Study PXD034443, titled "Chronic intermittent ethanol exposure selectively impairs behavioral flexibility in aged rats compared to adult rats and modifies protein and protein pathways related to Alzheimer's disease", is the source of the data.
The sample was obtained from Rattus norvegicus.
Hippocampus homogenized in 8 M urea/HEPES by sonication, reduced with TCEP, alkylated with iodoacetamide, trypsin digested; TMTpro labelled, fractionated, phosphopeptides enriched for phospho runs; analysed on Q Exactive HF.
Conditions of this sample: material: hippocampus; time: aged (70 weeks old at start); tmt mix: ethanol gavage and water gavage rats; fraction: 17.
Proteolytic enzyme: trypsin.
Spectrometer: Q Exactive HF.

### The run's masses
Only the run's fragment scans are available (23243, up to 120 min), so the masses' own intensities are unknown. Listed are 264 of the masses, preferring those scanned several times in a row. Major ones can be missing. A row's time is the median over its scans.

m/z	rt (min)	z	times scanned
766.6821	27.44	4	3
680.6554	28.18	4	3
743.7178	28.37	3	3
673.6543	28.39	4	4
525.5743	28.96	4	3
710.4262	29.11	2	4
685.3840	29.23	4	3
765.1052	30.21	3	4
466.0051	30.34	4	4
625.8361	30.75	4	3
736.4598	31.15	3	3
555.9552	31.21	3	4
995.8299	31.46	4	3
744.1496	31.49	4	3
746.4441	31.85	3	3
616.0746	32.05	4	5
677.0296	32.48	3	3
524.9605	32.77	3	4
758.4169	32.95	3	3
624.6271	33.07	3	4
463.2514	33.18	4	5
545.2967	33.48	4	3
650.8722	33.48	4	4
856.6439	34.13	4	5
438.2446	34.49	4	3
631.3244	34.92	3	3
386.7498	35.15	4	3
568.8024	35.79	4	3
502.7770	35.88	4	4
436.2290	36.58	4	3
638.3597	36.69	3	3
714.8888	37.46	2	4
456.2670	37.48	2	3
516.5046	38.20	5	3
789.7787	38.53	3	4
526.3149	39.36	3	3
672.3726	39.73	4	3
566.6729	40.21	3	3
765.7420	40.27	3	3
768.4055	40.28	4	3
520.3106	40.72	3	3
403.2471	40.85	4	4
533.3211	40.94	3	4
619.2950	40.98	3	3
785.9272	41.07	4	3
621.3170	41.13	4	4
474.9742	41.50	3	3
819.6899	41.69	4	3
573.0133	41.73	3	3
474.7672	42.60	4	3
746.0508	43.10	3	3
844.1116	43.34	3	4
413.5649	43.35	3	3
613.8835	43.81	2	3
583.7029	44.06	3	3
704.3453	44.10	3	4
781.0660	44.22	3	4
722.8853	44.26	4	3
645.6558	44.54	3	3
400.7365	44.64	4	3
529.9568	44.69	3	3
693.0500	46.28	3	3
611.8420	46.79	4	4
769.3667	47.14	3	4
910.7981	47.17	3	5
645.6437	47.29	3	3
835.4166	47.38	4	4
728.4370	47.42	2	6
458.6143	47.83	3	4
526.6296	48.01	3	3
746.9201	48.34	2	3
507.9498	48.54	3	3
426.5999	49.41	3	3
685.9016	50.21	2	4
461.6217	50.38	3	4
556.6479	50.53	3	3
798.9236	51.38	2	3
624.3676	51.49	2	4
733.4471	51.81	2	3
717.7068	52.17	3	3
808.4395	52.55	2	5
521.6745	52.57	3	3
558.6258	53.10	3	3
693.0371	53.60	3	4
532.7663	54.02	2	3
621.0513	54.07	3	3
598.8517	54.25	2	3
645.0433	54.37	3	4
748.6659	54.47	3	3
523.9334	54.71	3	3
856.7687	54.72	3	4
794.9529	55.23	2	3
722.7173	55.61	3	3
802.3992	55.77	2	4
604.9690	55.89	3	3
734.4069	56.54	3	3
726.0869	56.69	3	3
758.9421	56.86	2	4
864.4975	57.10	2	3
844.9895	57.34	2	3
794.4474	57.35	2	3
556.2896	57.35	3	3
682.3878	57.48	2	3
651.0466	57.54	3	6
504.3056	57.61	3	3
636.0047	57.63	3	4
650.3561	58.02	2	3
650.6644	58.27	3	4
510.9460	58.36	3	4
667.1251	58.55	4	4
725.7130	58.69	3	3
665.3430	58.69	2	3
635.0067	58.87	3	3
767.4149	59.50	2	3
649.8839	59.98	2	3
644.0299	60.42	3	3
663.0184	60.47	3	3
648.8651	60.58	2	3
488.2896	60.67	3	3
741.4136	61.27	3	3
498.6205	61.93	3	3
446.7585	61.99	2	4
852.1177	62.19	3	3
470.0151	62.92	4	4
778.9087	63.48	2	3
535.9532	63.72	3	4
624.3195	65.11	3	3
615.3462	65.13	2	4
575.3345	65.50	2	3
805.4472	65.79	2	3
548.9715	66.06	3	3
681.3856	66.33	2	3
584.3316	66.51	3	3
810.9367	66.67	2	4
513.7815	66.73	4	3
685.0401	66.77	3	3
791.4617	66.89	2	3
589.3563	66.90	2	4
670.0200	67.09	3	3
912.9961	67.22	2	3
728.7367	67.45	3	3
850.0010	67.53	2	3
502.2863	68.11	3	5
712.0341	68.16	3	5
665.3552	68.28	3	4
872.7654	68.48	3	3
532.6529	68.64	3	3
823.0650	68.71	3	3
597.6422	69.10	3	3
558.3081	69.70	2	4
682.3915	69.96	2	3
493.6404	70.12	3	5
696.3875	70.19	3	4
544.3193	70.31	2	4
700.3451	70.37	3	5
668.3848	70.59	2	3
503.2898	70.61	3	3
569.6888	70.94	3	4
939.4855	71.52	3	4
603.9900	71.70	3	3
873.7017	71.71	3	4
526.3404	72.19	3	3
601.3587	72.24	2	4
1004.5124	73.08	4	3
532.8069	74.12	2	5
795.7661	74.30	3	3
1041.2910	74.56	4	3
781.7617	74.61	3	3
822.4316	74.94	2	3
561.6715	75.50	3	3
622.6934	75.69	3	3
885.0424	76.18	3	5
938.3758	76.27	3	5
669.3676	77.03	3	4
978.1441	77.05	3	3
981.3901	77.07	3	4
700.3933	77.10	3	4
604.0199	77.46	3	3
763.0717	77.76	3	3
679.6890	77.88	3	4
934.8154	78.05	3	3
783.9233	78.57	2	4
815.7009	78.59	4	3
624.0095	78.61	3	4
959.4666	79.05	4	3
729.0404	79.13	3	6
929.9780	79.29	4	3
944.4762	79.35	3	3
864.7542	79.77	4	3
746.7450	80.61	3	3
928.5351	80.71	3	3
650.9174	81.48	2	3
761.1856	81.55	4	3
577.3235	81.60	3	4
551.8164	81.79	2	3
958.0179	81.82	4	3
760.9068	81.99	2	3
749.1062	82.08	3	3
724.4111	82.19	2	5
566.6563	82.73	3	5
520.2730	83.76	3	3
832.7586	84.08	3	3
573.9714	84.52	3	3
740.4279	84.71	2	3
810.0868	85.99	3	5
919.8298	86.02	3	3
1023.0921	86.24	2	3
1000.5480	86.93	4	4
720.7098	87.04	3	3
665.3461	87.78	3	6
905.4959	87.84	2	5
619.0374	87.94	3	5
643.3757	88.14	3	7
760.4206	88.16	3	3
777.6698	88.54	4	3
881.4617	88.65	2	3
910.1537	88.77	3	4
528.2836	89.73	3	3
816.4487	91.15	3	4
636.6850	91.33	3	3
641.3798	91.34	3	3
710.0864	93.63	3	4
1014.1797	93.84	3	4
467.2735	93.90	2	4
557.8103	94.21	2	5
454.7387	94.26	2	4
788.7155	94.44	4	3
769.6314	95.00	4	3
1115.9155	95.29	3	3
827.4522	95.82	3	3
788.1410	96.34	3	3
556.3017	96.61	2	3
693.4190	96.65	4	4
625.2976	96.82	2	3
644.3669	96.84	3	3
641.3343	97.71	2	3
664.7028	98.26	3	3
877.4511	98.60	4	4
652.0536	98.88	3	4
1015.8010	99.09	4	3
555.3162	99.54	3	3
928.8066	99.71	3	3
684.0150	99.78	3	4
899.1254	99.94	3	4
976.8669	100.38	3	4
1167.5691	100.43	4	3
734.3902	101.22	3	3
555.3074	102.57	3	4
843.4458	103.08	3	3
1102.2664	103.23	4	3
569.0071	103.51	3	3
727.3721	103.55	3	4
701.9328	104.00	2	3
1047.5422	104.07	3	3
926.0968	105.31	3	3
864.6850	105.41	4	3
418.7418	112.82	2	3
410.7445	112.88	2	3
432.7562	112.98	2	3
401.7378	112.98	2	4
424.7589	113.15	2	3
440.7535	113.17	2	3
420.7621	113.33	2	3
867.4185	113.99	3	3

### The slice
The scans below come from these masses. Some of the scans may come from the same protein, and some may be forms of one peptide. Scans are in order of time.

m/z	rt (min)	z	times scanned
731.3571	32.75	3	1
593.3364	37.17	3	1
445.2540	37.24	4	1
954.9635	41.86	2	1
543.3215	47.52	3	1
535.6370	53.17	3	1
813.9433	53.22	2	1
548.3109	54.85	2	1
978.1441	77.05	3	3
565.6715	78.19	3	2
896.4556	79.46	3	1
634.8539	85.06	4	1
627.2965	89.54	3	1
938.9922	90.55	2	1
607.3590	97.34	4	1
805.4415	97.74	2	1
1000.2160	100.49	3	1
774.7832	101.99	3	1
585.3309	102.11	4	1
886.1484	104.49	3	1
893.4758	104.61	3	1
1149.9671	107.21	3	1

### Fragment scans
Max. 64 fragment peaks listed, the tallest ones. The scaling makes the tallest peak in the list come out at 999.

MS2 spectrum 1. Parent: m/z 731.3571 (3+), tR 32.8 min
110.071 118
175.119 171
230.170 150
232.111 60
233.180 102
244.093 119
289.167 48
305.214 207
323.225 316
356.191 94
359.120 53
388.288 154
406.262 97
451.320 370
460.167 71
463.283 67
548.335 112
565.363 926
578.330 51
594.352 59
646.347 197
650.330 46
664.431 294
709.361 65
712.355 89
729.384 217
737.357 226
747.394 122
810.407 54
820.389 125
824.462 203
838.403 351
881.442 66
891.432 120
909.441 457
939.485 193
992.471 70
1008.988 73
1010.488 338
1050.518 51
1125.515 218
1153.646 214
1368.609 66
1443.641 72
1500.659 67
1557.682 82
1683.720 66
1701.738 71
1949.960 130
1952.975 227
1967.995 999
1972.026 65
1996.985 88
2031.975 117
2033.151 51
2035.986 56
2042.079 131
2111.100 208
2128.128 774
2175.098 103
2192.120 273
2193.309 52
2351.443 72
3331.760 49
Shortlist: {"[TMTpro]-TGNC[Carbamidomethyl]TATDQN[Deamidated]C[Carbamidomethyl]VNK[TMTpro]": "99%"}
Source protein: Potassium voltage-gated channel subfamily A member 1 (Kcna1, P10499)
Fragment ions:
mz,ion
305.21,cleaved tag
359.12,int DQN[Deamidated]
406.26,b1
451.32,y1
460.17,int TDQN[Deamidated]
463.28,b2
548.34,y2-17
565.36,y2
664.43,y3
709.36,a4
737.36,b4
810.41,a5
820.39,b5-18
824.46,y4
838.40,b5
881.44,a6
891.43,b6-18
909.44,b6
939.49,y5
992.47,b7-18
1010.49,b7
1050.52,y6-17
1125.52,b8
1368.61,b10

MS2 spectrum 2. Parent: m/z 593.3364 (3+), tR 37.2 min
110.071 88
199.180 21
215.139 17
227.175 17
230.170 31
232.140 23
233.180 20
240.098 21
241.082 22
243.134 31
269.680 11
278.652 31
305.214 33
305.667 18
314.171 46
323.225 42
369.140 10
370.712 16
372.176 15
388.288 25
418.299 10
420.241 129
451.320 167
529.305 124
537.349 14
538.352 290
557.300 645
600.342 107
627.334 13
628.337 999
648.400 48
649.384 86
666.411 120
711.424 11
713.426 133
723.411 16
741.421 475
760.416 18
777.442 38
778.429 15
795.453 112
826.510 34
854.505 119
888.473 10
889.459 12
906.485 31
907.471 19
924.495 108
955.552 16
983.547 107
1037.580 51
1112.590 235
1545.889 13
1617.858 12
Shortlist: {"[TMTpro]-DHALLEEQSK[TMTpro]": "99%"}
Source protein: Alpha-actinin-4 (Actn4, Q9QXQ0)
Fragment ions:
mz,ion
110.07,immonium H
199.18,int LL-28
215.14,int LE-28
227.18,int LL
243.13,int LE
269.68,y2^2
305.21,cleaved tag
305.67,b3-18^2
372.18,int LEE
420.24,b1
451.32,y1
529.31,a2
538.35,y2
557.30,b2
600.34,a3
628.34,b3
648.40,y3-18
649.38,y3-17
666.41,y3
713.43,a4
723.41,b4-18
741.42,b4
777.44,y4-18
778.43,y4-17
795.45,y4
826.51,a5
854.51,b5
906.49,y5-18
907.47,y5-17
924.50,y5
955.55,a6
983.55,b6
1037.58,y6
1112.59,b7

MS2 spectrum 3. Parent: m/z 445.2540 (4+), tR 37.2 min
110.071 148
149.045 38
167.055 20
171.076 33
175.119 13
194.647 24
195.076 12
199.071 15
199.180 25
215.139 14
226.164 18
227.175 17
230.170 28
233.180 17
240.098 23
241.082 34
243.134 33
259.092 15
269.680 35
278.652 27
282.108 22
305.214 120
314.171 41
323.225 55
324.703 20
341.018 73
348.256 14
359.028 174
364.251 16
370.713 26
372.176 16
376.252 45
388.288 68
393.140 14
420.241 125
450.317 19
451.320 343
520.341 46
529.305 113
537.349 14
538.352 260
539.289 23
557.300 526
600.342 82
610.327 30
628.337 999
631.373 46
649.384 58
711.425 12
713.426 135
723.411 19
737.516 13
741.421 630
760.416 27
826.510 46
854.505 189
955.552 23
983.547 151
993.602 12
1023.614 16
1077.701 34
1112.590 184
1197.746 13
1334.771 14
Same neutral mass as scan 2, in a different charge state and at about the same time. The peaks in common include scan 2's b3, b4, b5, b6, b7, y1, y2 and y2^2.
Shortlist: {"[TMTpro]-DHALLEEQSK[TMTpro]": "99%"}
Source protein: Alpha-actinin-4 (Actn4, Q9QXQ0)
Fragment ions:
mz,ion
110.07,immonium H
199.18,int LL-28
215.14,int LE-28
226.16,y1^2
227.18,int LL
241.08,int EE-18
243.13,int LE
259.09,int EE
269.68,y2^2
305.21,cleaved tag
324.70,y3-18^2
372.18,int LEE
420.24,b1
451.32,y1
520.34,y2-18
529.31,a2
538.35,y2
539.29,b2-18
557.30,b2
600.34,a3
610.33,b3-18
628.34,b3
649.38,y3-17
713.43,a4
723.41,b4-18
741.42,b4
826.51,a5
854.51,b5
955.55,a6
983.55,b6
1112.59,b7

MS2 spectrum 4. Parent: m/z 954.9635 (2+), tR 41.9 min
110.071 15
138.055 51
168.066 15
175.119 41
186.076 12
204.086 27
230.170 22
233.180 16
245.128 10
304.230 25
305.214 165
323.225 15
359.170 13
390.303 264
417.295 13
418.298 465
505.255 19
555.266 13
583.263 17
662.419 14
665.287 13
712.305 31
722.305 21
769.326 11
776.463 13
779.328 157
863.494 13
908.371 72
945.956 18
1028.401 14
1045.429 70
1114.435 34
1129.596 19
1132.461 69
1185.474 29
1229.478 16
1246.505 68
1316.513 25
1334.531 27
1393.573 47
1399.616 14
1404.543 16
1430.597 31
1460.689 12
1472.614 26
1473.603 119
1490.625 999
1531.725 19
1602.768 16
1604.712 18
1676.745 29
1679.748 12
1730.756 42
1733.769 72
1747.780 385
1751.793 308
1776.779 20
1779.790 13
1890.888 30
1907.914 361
Shortlist: {"[TMTpro]-IPFNSHEGGC[Carbamidomethyl]GAAMR as its M+1 isotope": "99%"}
Source protein: ADP-ribosylhydrolase ARH1 (Adprh, Q02589)
Fragment ions:
mz,ion
110.07,immonium H
175.12,y1
245.13,int PF
305.21,cleaved tag
359.17,int PFN
390.30,a1
418.30,b1
505.26,y5
583.26,int PFNSH
662.42,b3
665.29,y6
712.31,int PFNSHE
722.31,y7
776.46,b4
779.33,y8
863.49,b5
908.37,y9
945.96,prec-17^2
1028.40,y10-17
1045.43,y10
1129.60,b7
1132.46,y11
1229.48,y12-17
1246.51,y12
1393.57,y13
1460.69,b11
1472.61,y14-18
1473.60,y14-17
1490.63,y14
1531.73,b12
1602.77,b13
1907.91,prec

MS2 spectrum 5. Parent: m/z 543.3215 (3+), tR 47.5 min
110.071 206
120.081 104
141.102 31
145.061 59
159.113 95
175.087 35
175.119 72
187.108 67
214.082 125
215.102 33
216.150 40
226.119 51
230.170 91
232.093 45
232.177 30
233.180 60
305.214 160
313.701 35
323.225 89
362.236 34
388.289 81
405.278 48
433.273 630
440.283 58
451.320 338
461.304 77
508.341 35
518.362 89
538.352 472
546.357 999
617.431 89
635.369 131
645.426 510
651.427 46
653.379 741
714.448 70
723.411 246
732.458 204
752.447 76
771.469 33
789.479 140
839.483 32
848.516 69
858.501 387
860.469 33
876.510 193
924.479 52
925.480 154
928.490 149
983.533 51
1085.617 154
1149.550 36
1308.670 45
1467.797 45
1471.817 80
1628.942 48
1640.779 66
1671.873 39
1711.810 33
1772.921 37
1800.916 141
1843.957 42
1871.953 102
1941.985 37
Shortlist: {"[TMTpro]-QLVSGSVN[Deamidated]SK[TMTpro]": "99%"}
Source protein: CDC42 effector protein (Rho GTPase binding) 4 (Predicted), isoform CRA_a (Cdc42ep4, A0A8I5Y758)
Fragment ions:
mz,ion
145.06,int SG
159.11,int VS-28
187.11,int VS
214.08,int SGS-18
215.10,int VN[Deamidated]
232.09,int SGS
305.21,cleaved tag
405.28,a1
433.27,b1
451.32,y1
518.36,a2
538.35,y2
546.36,b2
617.43,a3
635.37,y3-18
645.43,b3
653.38,y3
714.45,b4-18
732.46,b4
752.45,y4
771.47,b5-18
789.48,b5
839.48,y5
848.52,a6
858.50,b6-18
876.51,b6
983.53,y7

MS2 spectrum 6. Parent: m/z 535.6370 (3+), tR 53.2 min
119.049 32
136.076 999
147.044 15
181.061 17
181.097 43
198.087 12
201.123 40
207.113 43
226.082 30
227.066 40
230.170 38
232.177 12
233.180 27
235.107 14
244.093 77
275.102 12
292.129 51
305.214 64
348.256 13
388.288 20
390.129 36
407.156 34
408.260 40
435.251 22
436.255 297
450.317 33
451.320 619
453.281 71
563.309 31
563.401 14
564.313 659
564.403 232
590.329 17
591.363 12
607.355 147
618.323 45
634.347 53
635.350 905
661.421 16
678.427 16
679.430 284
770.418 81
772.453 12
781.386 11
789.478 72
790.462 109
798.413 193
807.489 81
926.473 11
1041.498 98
Shortlist: {"[TMTpro]-MQAYQDIK[TMTpro]": "99%"}
Source protein: RCG49687, isoform CRA_e (rCG_49687, A6K2I5)
Fragment ions:
mz,ion
136.08,immonium Y
207.11,int AY-28
235.11,int AY
244.09,int QD
292.13,int YQ
305.21,cleaved tag
407.16,int YQD
408.26,a1
436.26,b1
451.32,y1
564.31,b2
564.40,y2
607.36,a3
618.32,b3-17
635.35,b3
661.42,y3-18
679.43,y3
770.42,a4
781.39,b4-17
789.48,y4-18
790.46,y4-17
798.41,b4
807.49,y4
926.47,b5
1041.50,b6

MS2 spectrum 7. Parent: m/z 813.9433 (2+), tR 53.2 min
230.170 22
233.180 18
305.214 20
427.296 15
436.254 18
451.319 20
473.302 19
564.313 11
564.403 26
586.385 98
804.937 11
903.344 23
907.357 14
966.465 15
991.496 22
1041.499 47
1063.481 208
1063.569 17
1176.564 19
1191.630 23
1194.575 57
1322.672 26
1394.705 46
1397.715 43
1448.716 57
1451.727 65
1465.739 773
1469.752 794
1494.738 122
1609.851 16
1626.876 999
Shortlist: {"[TMTpro]-MQAYQDIK[TMTpro] plus a sodium ion in place of a proton (+21.982 Da), site not determined": "40%", "other": "60%"}
Source protein: RCG49687, isoform CRA_e (rCG_49687, A6K2I5), if the peptide is right
Fragment ions:
mz,ion
305.21,cleaved tag
436.25,b1
451.32,y1
564.31,b2
564.40,y2
804.94,prec-18^2
1063.48,b6
1063.57,y6
1176.56,b7
1191.63,y7
1626.88,prec

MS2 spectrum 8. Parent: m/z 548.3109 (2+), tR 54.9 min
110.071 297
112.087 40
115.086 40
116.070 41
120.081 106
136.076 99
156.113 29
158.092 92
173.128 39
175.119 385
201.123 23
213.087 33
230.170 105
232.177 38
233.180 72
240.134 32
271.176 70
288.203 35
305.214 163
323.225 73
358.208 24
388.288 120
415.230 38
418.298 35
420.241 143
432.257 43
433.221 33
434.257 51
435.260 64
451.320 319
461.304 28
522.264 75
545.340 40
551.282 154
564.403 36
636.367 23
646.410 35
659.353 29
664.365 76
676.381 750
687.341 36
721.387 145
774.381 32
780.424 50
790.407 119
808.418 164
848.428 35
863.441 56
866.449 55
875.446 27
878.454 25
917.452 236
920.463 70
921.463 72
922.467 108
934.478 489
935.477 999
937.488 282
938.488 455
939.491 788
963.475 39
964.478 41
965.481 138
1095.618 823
Shortlist: {"[TMTpro]-DMLGSLR": "99%"}
Source protein: CDC42 effector protein (Rho GTPase binding) 4 (Predicted), isoform CRA_a (Cdc42ep4, A0A8I5Y758)
Fragment ions:
mz,ion
112.09,immonium R-17
158.09,y1-17
175.12,y1
271.18,y2-17
288.20,y2
305.21,cleaved tag
358.21,y3-17
415.23,y4-17
420.24,b1
432.26,y4
545.34,y5
551.28,b2
636.37,a3
659.35,y6-17
664.37,b3
676.38,y6
721.39,b4
780.42,a5
790.41,b5-18
808.42,b5
1095.62,prec

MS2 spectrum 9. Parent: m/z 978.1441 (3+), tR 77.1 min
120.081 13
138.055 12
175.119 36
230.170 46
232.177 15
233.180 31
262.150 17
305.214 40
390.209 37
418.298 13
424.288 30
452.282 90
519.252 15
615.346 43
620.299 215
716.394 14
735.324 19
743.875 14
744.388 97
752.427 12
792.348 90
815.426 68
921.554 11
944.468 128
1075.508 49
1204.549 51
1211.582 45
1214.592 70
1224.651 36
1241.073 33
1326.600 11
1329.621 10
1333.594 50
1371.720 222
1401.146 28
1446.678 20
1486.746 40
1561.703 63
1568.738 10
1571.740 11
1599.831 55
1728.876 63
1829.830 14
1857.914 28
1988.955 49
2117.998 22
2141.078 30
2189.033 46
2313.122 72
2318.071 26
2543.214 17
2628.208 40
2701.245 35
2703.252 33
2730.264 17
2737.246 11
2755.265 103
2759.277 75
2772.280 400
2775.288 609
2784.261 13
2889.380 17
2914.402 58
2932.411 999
Shortlist: {"[TMTpro]-FYEAEMEELDFK[TMTpro]GDTEQSR": "99%"}
Source protein: Serpin B6 (Serpinb6a, A0ABK0LM84)
Fragment ions:
mz,ion
120.08,immonium F
175.12,y1
262.15,y2
305.21,cleaved tag
390.21,y3
424.29,a1
452.28,b1
519.25,y4
615.35,b2
620.30,y5
716.39,a3
735.32,y6
743.88,y10^2
744.39,b3
752.43,int DFK[TMTpro]G
792.35,y7
815.43,b4
944.47,b5
1075.51,b6
1204.55,b7
1224.65,y8
1241.07,y18^2
1333.59,b8
1371.72,y9
1446.68,b9
1486.75,y10
1561.70,b10
1599.83,y11
1728.88,y12
1857.91,y13
1988.96,y14
2118.00,y15
2141.08,b12
2189.03,y16
2313.12,b14
2318.07,y17
2543.21,b16
2932.41,prec

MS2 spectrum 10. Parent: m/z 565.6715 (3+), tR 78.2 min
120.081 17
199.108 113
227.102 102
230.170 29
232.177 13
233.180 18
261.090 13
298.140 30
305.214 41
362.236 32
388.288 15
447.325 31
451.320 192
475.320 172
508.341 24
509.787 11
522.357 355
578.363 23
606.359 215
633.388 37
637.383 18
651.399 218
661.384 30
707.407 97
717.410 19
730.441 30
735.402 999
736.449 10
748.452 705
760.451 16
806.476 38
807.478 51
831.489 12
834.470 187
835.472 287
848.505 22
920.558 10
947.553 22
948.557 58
Shortlist: {"[TMTpro]-GLMEVLPEAK[TMTpro]": "99%"}
Source protein: ADP-ribosylhydrolase ARH1 (Adprh, Q02589)
Fragment ions:
mz,ion
199.11,int PE-28
227.10,int PE
261.09,int ME
298.14,int PEA
305.21,cleaved tag
362.24,b1
447.33,a2
451.32,y1
475.32,b2
522.36,y2
578.36,a3
606.36,b3
633.39,y3-18
651.40,y3
707.41,a4
730.44,y4-18
735.40,b4
748.45,y4
806.48,a5
834.47,b5
947.55,b6

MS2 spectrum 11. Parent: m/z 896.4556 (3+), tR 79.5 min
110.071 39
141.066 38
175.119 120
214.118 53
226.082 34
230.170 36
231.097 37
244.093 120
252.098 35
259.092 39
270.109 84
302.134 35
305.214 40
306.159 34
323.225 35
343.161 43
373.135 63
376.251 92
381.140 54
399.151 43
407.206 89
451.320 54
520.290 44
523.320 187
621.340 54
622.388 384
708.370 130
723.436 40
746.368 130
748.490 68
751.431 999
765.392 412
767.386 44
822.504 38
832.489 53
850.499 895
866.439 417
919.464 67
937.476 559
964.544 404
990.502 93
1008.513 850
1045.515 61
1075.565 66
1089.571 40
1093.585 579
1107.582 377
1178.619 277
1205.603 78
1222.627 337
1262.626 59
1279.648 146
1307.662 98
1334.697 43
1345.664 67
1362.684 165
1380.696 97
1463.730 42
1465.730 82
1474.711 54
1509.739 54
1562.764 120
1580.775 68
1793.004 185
Shortlist: {"[TMTpro]-AFVEVNEEGTEAVAATGSTITMR": "99%"}
Source protein: Serpin B6 (Serpinb6a, A0ABK0LM84)
Fragment ions:
mz,ion
175.12,y1
214.12,int VN
226.08,int NE-18
231.10,int TE
244.09,int NE
259.09,int EE
302.13,int TEA
305.21,cleaved tag
306.16,y2
343.16,int EVN
373.14,int NEE
376.25,b1
407.21,y3
520.29,y4
523.32,b2
621.34,y5
622.39,b3
708.37,y6
723.44,a4
751.43,b4
765.39,y7
822.50,a5
832.49,b5-18
850.50,b5
866.44,y8
919.46,y9-18
937.48,y9
964.54,b6
990.50,y10-18
1008.51,y10
1075.57,b7-18
1089.57,y11-18
1093.59,b7
1107.58,y11
1178.62,y12
1205.60,b8-17
1222.63,b8
1262.63,b9-17
1279.65,b9
1307.66,y13
1362.68,b10-18
1380.70,b10
1465.73,y15
1509.74,b11
1562.76,b12-18
1580.78,b12

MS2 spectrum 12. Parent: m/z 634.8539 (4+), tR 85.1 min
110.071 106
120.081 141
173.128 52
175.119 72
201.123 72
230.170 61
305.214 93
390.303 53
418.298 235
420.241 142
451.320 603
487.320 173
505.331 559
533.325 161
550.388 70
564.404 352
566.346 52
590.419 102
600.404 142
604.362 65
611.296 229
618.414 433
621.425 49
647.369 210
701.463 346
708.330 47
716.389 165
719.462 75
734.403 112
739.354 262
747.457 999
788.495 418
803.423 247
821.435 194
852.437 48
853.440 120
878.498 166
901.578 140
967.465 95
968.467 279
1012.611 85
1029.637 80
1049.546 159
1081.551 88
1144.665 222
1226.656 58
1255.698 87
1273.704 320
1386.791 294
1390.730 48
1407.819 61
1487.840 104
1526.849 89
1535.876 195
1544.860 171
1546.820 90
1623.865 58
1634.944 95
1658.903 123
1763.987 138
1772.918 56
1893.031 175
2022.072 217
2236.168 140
Shortlist: {"[TMTpro]-ISIEMNGTLEDQLSHLK[TMTpro]": "99%"}
Source protein: Alpha-actinin-4 (Actn4, Q9QXQ0)
Fragment ions:
mz,ion
110.07,immonium H
173.13,int SI-28
201.12,int SI
305.21,cleaved tag
390.30,a1
418.30,b1
451.32,y1
487.32,b2-18
505.33,b2
564.40,y2
590.42,a3
600.40,b3-18
618.41,b3
701.46,y3
719.46,a4
747.46,b4
788.50,y4
821.44,y12-17^2
878.50,b5
901.58,y5
1012.61,y6-17
1029.64,y6
1144.67,y7
1255.70,y8-18
1273.70,y8
1386.79,y9
1487.84,y10
1526.85,y11-18
1544.86,y11
1658.90,y12
1772.92,y13-17

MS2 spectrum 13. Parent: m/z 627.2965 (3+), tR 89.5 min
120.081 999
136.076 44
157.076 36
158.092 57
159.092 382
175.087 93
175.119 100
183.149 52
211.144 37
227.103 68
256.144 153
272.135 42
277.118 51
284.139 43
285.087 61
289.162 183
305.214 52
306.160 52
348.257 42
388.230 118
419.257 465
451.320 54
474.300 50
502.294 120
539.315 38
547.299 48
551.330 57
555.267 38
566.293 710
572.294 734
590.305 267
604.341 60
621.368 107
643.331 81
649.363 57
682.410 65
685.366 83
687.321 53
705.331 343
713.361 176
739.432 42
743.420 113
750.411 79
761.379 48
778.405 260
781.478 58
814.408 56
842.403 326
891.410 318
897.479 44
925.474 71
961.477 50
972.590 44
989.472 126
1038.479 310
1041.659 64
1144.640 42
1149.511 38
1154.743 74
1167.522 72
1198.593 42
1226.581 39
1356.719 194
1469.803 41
Shortlist: {"[TMTpro]-NM[Oxidation]FEFWDW[Oxidation]VGGR": "90%"}
Source protein: Glucose-6-phosphate isomerase (Gpi, Q6P6V0)
Fragment ions:
mz,ion
120.08,immonium F
158.09,y1-17
159.09,immonium W
175.12,y1
272.14,y3-17
277.12,int FE
289.16,y3
305.21,cleaved tag
388.23,y4
419.26,b1
502.29,b2-64
566.29,b2
590.31,y5
649.36,b3-64
685.37,a3
687.32,y6-18
705.33,y6
713.36,b3
778.41,b4-64
814.41,a4
842.40,b4
891.41,y7
925.47,b5-64
961.48,a5
989.47,b5
1038.48,y8
1149.51,y9-18
1167.52,y9
1226.58,b7-64

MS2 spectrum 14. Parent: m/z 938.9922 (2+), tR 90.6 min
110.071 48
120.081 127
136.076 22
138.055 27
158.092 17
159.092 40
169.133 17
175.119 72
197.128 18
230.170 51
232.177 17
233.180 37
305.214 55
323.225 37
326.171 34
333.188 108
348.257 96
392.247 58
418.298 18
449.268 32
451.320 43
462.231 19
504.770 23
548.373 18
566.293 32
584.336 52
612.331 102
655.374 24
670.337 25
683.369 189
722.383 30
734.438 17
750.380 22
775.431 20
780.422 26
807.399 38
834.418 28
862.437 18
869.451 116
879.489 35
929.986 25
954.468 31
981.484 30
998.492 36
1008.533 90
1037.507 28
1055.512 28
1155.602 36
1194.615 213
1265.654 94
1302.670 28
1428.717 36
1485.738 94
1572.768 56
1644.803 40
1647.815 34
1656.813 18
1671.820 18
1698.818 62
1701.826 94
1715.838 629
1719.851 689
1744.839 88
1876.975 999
Shortlist: {"[TMTpro]-SGYAPVEFFLEGTR": "99%"}
Source protein: Dihydroxyacetone phosphate acyltransferase (Gnpat, Q9ES71)
Fragment ions:
mz,ion
120.08,immonium F
136.08,immonium Y
158.09,y1-17
175.12,y1
305.21,cleaved tag
326.17,int PVE
333.19,y3
392.25,b1
449.27,b2
462.23,y4
584.34,a3
612.33,b3
655.37,a4
683.37,b4
722.38,y6
780.42,b5
869.45,y7
879.49,b6
929.99,prec-18^2
998.49,y8
1008.53,b7
1155.60,b8
1194.62,y10
1265.65,y11
1302.67,b9
1428.72,y12
1485.74,y13
1876.98,prec

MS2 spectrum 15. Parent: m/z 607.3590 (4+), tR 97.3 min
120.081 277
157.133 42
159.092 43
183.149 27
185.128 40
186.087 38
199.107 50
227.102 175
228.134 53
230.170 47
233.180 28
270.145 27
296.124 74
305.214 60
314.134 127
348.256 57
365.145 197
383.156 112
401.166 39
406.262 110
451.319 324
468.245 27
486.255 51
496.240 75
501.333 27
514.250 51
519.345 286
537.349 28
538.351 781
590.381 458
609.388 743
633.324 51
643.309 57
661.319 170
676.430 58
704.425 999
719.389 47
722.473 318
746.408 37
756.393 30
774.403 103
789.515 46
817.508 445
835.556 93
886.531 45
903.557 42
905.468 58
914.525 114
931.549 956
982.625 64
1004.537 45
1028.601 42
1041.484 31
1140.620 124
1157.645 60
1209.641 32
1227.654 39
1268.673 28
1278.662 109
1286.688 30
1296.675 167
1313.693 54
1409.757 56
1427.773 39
Shortlist: {"[TMTpro]-TLANLNPESSLFIIASK[TMTpro]": "99%"}
Source protein: Glucose-6-phosphate isomerase (Gpi, Q6P6V0)
Fragment ions:
mz,ion
120.08,immonium F
157.13,int LA-28
185.13,int LA
186.09,int AN
199.11,int PE-28
227.10,int PE
228.13,int NL
296.12,int PES-18
305.21,cleaved tag
314.13,int PES
401.17,int PESS
406.26,b1
451.32,y1
501.33,b2-18
514.25,int PESSL
519.35,b2
538.35,y2
590.38,b3
609.39,y3
661.32,int PESSLF
676.43,a4
704.43,b4
722.47,y4
789.52,a5
817.51,b5
835.56,y5
903.56,a6
914.53,b6-17
931.55,b6
982.63,y6
1028.60,b7
1140.62,b8-17
1157.65,b8
1227.65,b9-17
1313.69,b10-18
1427.77,b11-17

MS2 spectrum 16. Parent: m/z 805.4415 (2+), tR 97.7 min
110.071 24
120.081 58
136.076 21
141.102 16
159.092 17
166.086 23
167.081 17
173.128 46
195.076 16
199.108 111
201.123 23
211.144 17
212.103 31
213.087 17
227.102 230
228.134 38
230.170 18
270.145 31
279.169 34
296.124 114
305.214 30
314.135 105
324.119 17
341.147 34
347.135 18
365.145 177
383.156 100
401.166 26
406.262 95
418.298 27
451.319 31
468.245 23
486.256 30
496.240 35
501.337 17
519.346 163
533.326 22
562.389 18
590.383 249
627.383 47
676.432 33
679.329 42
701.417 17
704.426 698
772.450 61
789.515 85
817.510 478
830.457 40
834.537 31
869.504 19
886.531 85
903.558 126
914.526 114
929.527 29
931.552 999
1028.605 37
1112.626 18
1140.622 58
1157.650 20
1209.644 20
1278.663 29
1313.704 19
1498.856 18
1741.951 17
Relative to scan 15, this peptide measures about 816.54 Da lighter. Shared peaks include scan 15's b1, b2, b3, b4, b5, b6, b7 and b8. Shifted by that mass: scan 15's y6 to 166.09 (y1 here).
Shortlist: {"[TMTpro]-TLANLNPESSLF": "99%"}
Source protein: Glucose-6-phosphate isomerase (Gpi, Q6P6V0)
Fragment ions:
mz,ion
120.08,immonium F
166.09,y1
173.13,int SL-28
199.11,int PE-28
201.12,int SL
212.10,int NP
227.10,int PE
228.13,int NL
279.17,y2
296.12,int PES-18
305.21,cleaved tag
314.14,int PES
341.15,int NPE
401.17,int PESS
406.26,b1
501.34,b2-18
519.35,b2
562.39,a3
590.38,b3
676.43,a4
679.33,y6
704.43,b4
789.52,a5
817.51,b5
903.56,a6
914.53,b6-17
931.55,b6
1028.61,b7
1140.62,b8-17
1157.65,b8
1313.70,b10-18

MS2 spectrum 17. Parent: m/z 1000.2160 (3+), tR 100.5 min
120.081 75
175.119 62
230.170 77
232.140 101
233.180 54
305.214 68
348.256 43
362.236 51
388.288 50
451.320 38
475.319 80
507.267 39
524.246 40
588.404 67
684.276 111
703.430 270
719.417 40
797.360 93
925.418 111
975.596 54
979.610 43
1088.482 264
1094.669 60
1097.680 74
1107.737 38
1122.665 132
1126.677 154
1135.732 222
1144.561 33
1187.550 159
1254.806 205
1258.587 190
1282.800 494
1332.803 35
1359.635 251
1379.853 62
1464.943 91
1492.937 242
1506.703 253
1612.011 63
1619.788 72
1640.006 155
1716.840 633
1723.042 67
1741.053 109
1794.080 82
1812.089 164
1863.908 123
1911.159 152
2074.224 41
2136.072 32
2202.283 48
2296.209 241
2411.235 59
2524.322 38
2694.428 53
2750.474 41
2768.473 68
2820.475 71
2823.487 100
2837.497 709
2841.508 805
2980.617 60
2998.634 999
Shortlist: {"[TMTpro]-GLLDK[TMTpro]FPLFTAVYQIC[Carbamidomethyl]YEGR": "99%"}
Source protein: Glycerol-3-phosphate dehydrogenase [NAD(+)] (Gpd1l, D3ZAP9)
Fragment ions:
mz,ion
120.08,immonium F
175.12,y1
232.14,y2
305.21,cleaved tag
362.24,b1
475.32,b2
524.25,y4
588.40,b3
684.28,y5
703.43,b4
797.36,y6
925.42,y7
1088.48,y8
1107.74,a5
1135.73,b5
1187.55,y9
1254.81,a6
1258.59,y10
1282.80,b6
1359.64,y11
1379.85,b7
1464.94,a8
1492.94,b8
1506.70,y12
1612.01,a9
1619.79,y13
1640.01,b9
1716.84,y14
1723.04,b10-18
1741.05,b10
1794.08,b11-18
1812.09,b11
1863.91,y15
1911.16,b12
2074.22,b13
2202.28,b14
2296.21,y16
2411.24,y17
2524.32,y18
2750.47,b18-17
2998.63,prec

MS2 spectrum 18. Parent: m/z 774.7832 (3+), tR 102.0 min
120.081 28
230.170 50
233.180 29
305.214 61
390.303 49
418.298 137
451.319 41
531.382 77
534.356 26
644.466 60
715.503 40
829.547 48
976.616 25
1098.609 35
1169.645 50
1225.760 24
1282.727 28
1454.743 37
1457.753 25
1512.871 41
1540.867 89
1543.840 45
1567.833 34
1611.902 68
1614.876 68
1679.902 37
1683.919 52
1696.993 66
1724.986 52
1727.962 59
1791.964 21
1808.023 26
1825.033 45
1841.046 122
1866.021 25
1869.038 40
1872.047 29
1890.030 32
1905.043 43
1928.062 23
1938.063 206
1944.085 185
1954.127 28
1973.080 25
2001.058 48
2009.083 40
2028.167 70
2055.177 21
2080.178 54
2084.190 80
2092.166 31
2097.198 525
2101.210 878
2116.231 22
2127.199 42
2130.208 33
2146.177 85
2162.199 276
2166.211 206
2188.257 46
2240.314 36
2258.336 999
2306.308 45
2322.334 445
Shortlist: {"[TMTpro]-ILLANFLAQTEALM[Oxidation]K[TMTpro] and a sodium ion in place of a proton (+21.982 Da), position not fixed by the fragments": "40%", "other": "60%"}
Source protein: Glucose-6-phosphate isomerase (Gpi, Q6P6V0), if the peptide is right
Fragment ions:
mz,ion
120.08,immonium F
305.21,cleaved tag
390.30,a1
418.30,b1
451.32,y1
531.38,b2
534.36,y2-64
644.47,b3
715.50,b4
829.55,b5
976.62,b6
1098.61,y7-64
1169.65,y8-64
1282.73,y9-64
1512.87,a11
1540.87,b11
1543.84,y11-64
1611.90,b12
1614.88,y12-64
1696.99,a13
1724.99,b13
1727.96,y13-64
1791.96,y13
1808.02,b14-64
1841.05,y14-64
1905.04,y14
2322.33,prec

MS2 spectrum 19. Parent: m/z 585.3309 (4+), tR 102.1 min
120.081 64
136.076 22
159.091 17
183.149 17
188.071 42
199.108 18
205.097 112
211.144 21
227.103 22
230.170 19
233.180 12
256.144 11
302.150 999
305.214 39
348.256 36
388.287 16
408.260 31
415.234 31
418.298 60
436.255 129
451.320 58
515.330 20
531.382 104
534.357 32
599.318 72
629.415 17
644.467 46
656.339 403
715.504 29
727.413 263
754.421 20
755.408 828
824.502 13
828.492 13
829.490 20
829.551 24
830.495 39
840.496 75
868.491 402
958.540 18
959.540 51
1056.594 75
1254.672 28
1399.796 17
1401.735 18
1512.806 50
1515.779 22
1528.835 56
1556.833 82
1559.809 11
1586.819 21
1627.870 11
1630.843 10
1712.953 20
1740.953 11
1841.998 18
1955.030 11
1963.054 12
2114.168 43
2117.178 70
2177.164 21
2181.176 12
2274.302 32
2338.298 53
Shortlist: {"[TMTpro]-ILLANFLAQTEALM[Oxidation]K[TMTpro] + a calcium ion in place of two protons (+37.947 Da) (site open)": "40%", "other": "60%"}
Source protein: Glucose-6-phosphate isomerase (Gpi, Q6P6V0), if the peptide is right
Fragment ions:
mz,ion
120.08,immonium F
305.21,cleaved tag
418.30,b1
451.32,y1
531.38,b2
534.36,y2-64
644.47,b3
715.50,b4
829.55,b5
1528.84,a11
1556.83,b11
1559.81,y11-64
1627.87,b12
1630.84,y12-64
1712.95,a13
1740.95,b13
2338.30,prec

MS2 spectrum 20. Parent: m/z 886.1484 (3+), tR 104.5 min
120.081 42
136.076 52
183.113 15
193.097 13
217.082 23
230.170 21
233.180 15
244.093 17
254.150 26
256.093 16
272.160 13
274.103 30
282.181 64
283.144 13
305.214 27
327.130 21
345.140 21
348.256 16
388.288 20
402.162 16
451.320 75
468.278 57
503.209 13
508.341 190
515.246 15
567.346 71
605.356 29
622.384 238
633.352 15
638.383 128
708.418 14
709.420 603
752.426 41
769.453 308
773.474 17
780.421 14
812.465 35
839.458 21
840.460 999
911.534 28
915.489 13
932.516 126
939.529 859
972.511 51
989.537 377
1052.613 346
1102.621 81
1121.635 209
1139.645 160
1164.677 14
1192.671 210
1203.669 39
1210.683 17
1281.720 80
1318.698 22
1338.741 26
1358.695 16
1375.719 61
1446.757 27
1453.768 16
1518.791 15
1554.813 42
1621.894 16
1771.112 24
Shortlist: {"[TMTpro]-YVAAMVLSAAGDTLGYFNGK[TMTpro]": "99%"}
Source protein: ADP-ribosylhydrolase ARH1 (Adprh, Q02589)
Fragment ions:
mz,ion
120.08,immonium F
136.08,immonium Y
217.08,int DT
244.09,int AGD
254.15,int LSA-18
256.09,int GDT-18
272.16,int LSA
274.10,int GDT
305.21,cleaved tag
345.14,int AGDT
451.32,y1
468.28,b1
508.34,y2
567.35,b2
605.36,y3-17
622.38,y3
638.38,b3
709.42,b4
752.43,y4-17
769.45,y4
812.47,a5
840.46,b5
911.53,a6
915.49,y5-17
932.52,y5
939.53,b6
972.51,y6-17
989.54,y6
1052.61,b7
1102.62,y7
1121.64,b8-18
1139.65,b8
1192.67,b9-18
1203.67,y8
1210.68,b9
1281.72,b10
1318.70,y9
1338.74,b11
1358.70,y10-17
1375.72,y10
1446.76,y11
1453.77,b12
1554.81,b13

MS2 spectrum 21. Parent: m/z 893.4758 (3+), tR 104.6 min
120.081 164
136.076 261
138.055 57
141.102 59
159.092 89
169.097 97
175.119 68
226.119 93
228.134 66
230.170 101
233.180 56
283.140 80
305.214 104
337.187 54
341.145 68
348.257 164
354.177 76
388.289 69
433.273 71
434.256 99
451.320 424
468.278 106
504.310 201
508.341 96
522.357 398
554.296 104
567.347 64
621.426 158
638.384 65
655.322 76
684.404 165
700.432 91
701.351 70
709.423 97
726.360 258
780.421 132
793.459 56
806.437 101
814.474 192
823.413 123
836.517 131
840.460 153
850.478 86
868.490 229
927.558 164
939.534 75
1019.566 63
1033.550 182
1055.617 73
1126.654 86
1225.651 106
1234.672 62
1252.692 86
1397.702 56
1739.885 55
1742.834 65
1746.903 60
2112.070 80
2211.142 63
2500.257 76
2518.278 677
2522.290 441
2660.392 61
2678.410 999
Compared with scan 20, the neutral mass is about 21.98 Da heavier. Recurring here: that scan's b1, b2, b3, b4, b5, b6, y1 and y2. Moved by the same mass: that scan's y10 to 1397.70.
Shortlist: {"[TMTpro]-YVAAMVLSAAGDTLGYFNGK[TMTpro], carrying a sodium ion in place of a proton (+21.982 Da) at an undetermined site": "90%"}
Source protein: ADP-ribosylhydrolase ARH1 (Adprh, Q02589)
Fragment ions:
mz,ion
120.08,immonium F
136.08,immonium Y
305.21,cleaved tag
451.32,y1
468.28,b1
508.34,y2
567.35,b2
638.38,b3
709.42,b4
726.36,y11-17^2
840.46,b5
939.53,b6
1397.70,y10
1739.89,y14
1746.90,b15
2112.07,y18
2211.14,y19
2678.41,prec

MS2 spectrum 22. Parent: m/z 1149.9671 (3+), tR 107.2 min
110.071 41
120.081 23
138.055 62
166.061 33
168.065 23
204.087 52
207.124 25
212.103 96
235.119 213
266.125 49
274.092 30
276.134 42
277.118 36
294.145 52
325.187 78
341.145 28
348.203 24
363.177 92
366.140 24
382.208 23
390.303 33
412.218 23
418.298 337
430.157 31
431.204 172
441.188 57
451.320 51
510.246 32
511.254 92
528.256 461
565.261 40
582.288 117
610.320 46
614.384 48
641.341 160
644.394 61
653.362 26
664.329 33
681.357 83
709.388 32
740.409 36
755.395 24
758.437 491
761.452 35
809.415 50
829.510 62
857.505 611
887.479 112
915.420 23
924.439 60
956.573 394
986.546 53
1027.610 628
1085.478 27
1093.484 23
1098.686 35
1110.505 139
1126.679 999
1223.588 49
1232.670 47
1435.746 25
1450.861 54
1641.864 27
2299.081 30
Shortlist: {"[TMTpro]-LPENVVAVPNLGEAVQDADLLVFVIPHQF": "99%"}
Source protein: Glycerol-3-phosphate dehydrogenase [NAD(+)] (Gpd1l, D3ZAP9)
Fragment ions:
mz,ion
110.07,immonium H
120.08,immonium F
207.12,int PH-28
212.10,int PN
235.12,int PH
266.13,int HQ
276.13,y2-18
277.12,y2-17
294.15,y2
325.19,int PNL
341.15,int PEN
348.20,int IPH
363.18,int PHQ
382.21,int AVPN
390.30,a1
418.30,b1
430.16,int QDAD
431.20,y3
510.25,y4-18
511.25,int PNLGE
528.26,y4
582.29,int PNLGEA
610.32,int PENVVA
641.34,y5
644.39,b3
740.41,y6
758.44,b4
829.51,a5
857.51,b5
887.48,y7
956.57,b6
986.55,y8
1027.61,b7
1098.69,a8
1126.68,b8
1450.86,b11
1641.86,y14

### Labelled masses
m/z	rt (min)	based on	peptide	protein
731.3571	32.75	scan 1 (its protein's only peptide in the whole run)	[TMTpro]-TGNC[Carbamidomethyl]TATDQN[Deamidated]C[Carbamidomethyl]VNK[TMTpro]	Kcna1 (rests on one peptide)
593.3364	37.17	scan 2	[TMTpro]-DHALLEEQSK[TMTpro]	Actn4
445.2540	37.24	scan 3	[TMTpro]-DHALLEEQSK[TMTpro]	Actn4
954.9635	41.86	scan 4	[TMTpro]-IPFNSHEGGC[Carbamidomethyl]GAAMR as its M+1 isotope	Adprh
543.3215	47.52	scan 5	[TMTpro]-QLVSGSVN[Deamidated]SK[TMTpro]	Cdc42ep4
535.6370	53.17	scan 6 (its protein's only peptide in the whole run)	[TMTpro]-MQAYQDIK[TMTpro]	RCG49687, isoform CRA_e (A6K2I5) (rests on one peptide)
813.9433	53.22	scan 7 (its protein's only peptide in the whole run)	[TMTpro]-MQAYQDIK[TMTpro] and a sodium ion in place of a proton (+21.982 Da), position not fixed by the fragments (only a guess)	RCG49687, isoform CRA_e (A6K2I5), if the peptide is right (rests on one peptide)
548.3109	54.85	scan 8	[TMTpro]-DMLGSLR	Cdc42ep4
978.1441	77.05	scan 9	[TMTpro]-FYEAEMEELDFK[TMTpro]GDTEQSR	Serpinb6a
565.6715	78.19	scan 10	[TMTpro]-GLMEVLPEAK[TMTpro]	Adprh
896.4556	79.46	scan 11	[TMTpro]-AFVEVNEEGTEAVAATGSTITMR	Serpinb6a
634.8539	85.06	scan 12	[TMTpro]-ISIEMNGTLEDQLSHLK[TMTpro]	Actn4
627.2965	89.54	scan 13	[TMTpro]-NM[Oxidation]FEFWDW[Oxidation]VGGR	Gpi
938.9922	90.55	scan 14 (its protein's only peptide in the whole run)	[TMTpro]-SGYAPVEFFLEGTR	Gnpat (rests on one peptide)
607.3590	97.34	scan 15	[TMTpro]-TLANLNPESSLFIIASK[TMTpro]	Gpi
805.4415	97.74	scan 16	[TMTpro]-TLANLNPESSLF	Gpi
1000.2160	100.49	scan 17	[TMTpro]-GLLDK[TMTpro]FPLFTAVYQIC[Carbamidomethyl]YEGR	Gpd1l
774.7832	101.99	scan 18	[TMTpro]-ILLANFLAQTEALM[Oxidation]K[TMTpro], carrying a sodium ion in place of a proton (+21.982 Da) at an undetermined site (only a guess)	Gpi, if the peptide is right
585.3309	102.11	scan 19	[TMTpro]-ILLANFLAQTEALM[Oxidation]K[TMTpro] and a calcium ion in place of two protons (+37.947 Da), position not fixed by the fragments (only a guess)	Gpi, if the peptide is right
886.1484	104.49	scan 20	[TMTpro]-YVAAMVLSAAGDTLGYFNGK[TMTpro]	Adprh
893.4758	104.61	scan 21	[TMTpro]-YVAAMVLSAAGDTLGYFNGK[TMTpro] with a sodium ion in place of a proton (+21.982 Da) (unlocalised)	Adprh
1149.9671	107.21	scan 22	[TMTpro]-LPENVVAVPNLGEAVQDADLLVFVIPHQF	Gpd1l

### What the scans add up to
- Scans 2, 3 and 12: 2 peptides of Alpha-actinin-4 (Actn4, Q9QXQ0). These scans cover residues 634-643 and 675-691 of its 911 residues.
- Scans 4, 10, 20 and 21: 3 peptides of ADP-ribosylhydrolase ARH1 (Adprh, Q02589). These scans cover residues 9-28, 125-139 and 199-208 of its 362 residues.
- Scans 5 and 8: 2 peptides of CDC42 effector protein (Rho GTPase binding) 4 (Predicted), isoform CRA_a (Cdc42ep4, A0A8I5Y758). These scans cover residues 6-15 and 99-105 of its 350 residues.
- Scans 9 and 11: 2 peptides of Serpin B6 (Serpinb6a, A0ABK0LM84). These scans cover residues 179-197 and 386-408 of its 443 residues.
- Scans 13, 15 and 16: 3 peptides of Glucose-6-phosphate isomerase (Gpi, Q6P6V0). These scans cover residues 195-211 and 262-273 of its 558 residues. Scans 18 and 19 may belong here too.
- Scans 17 and 22: 2 peptides of Glycerol-3-phosphate dehydrogenase [NAD(+)] (Gpd1l, D3ZAP9). These scans cover residues 71-99 and 316-335 of its 351 residues.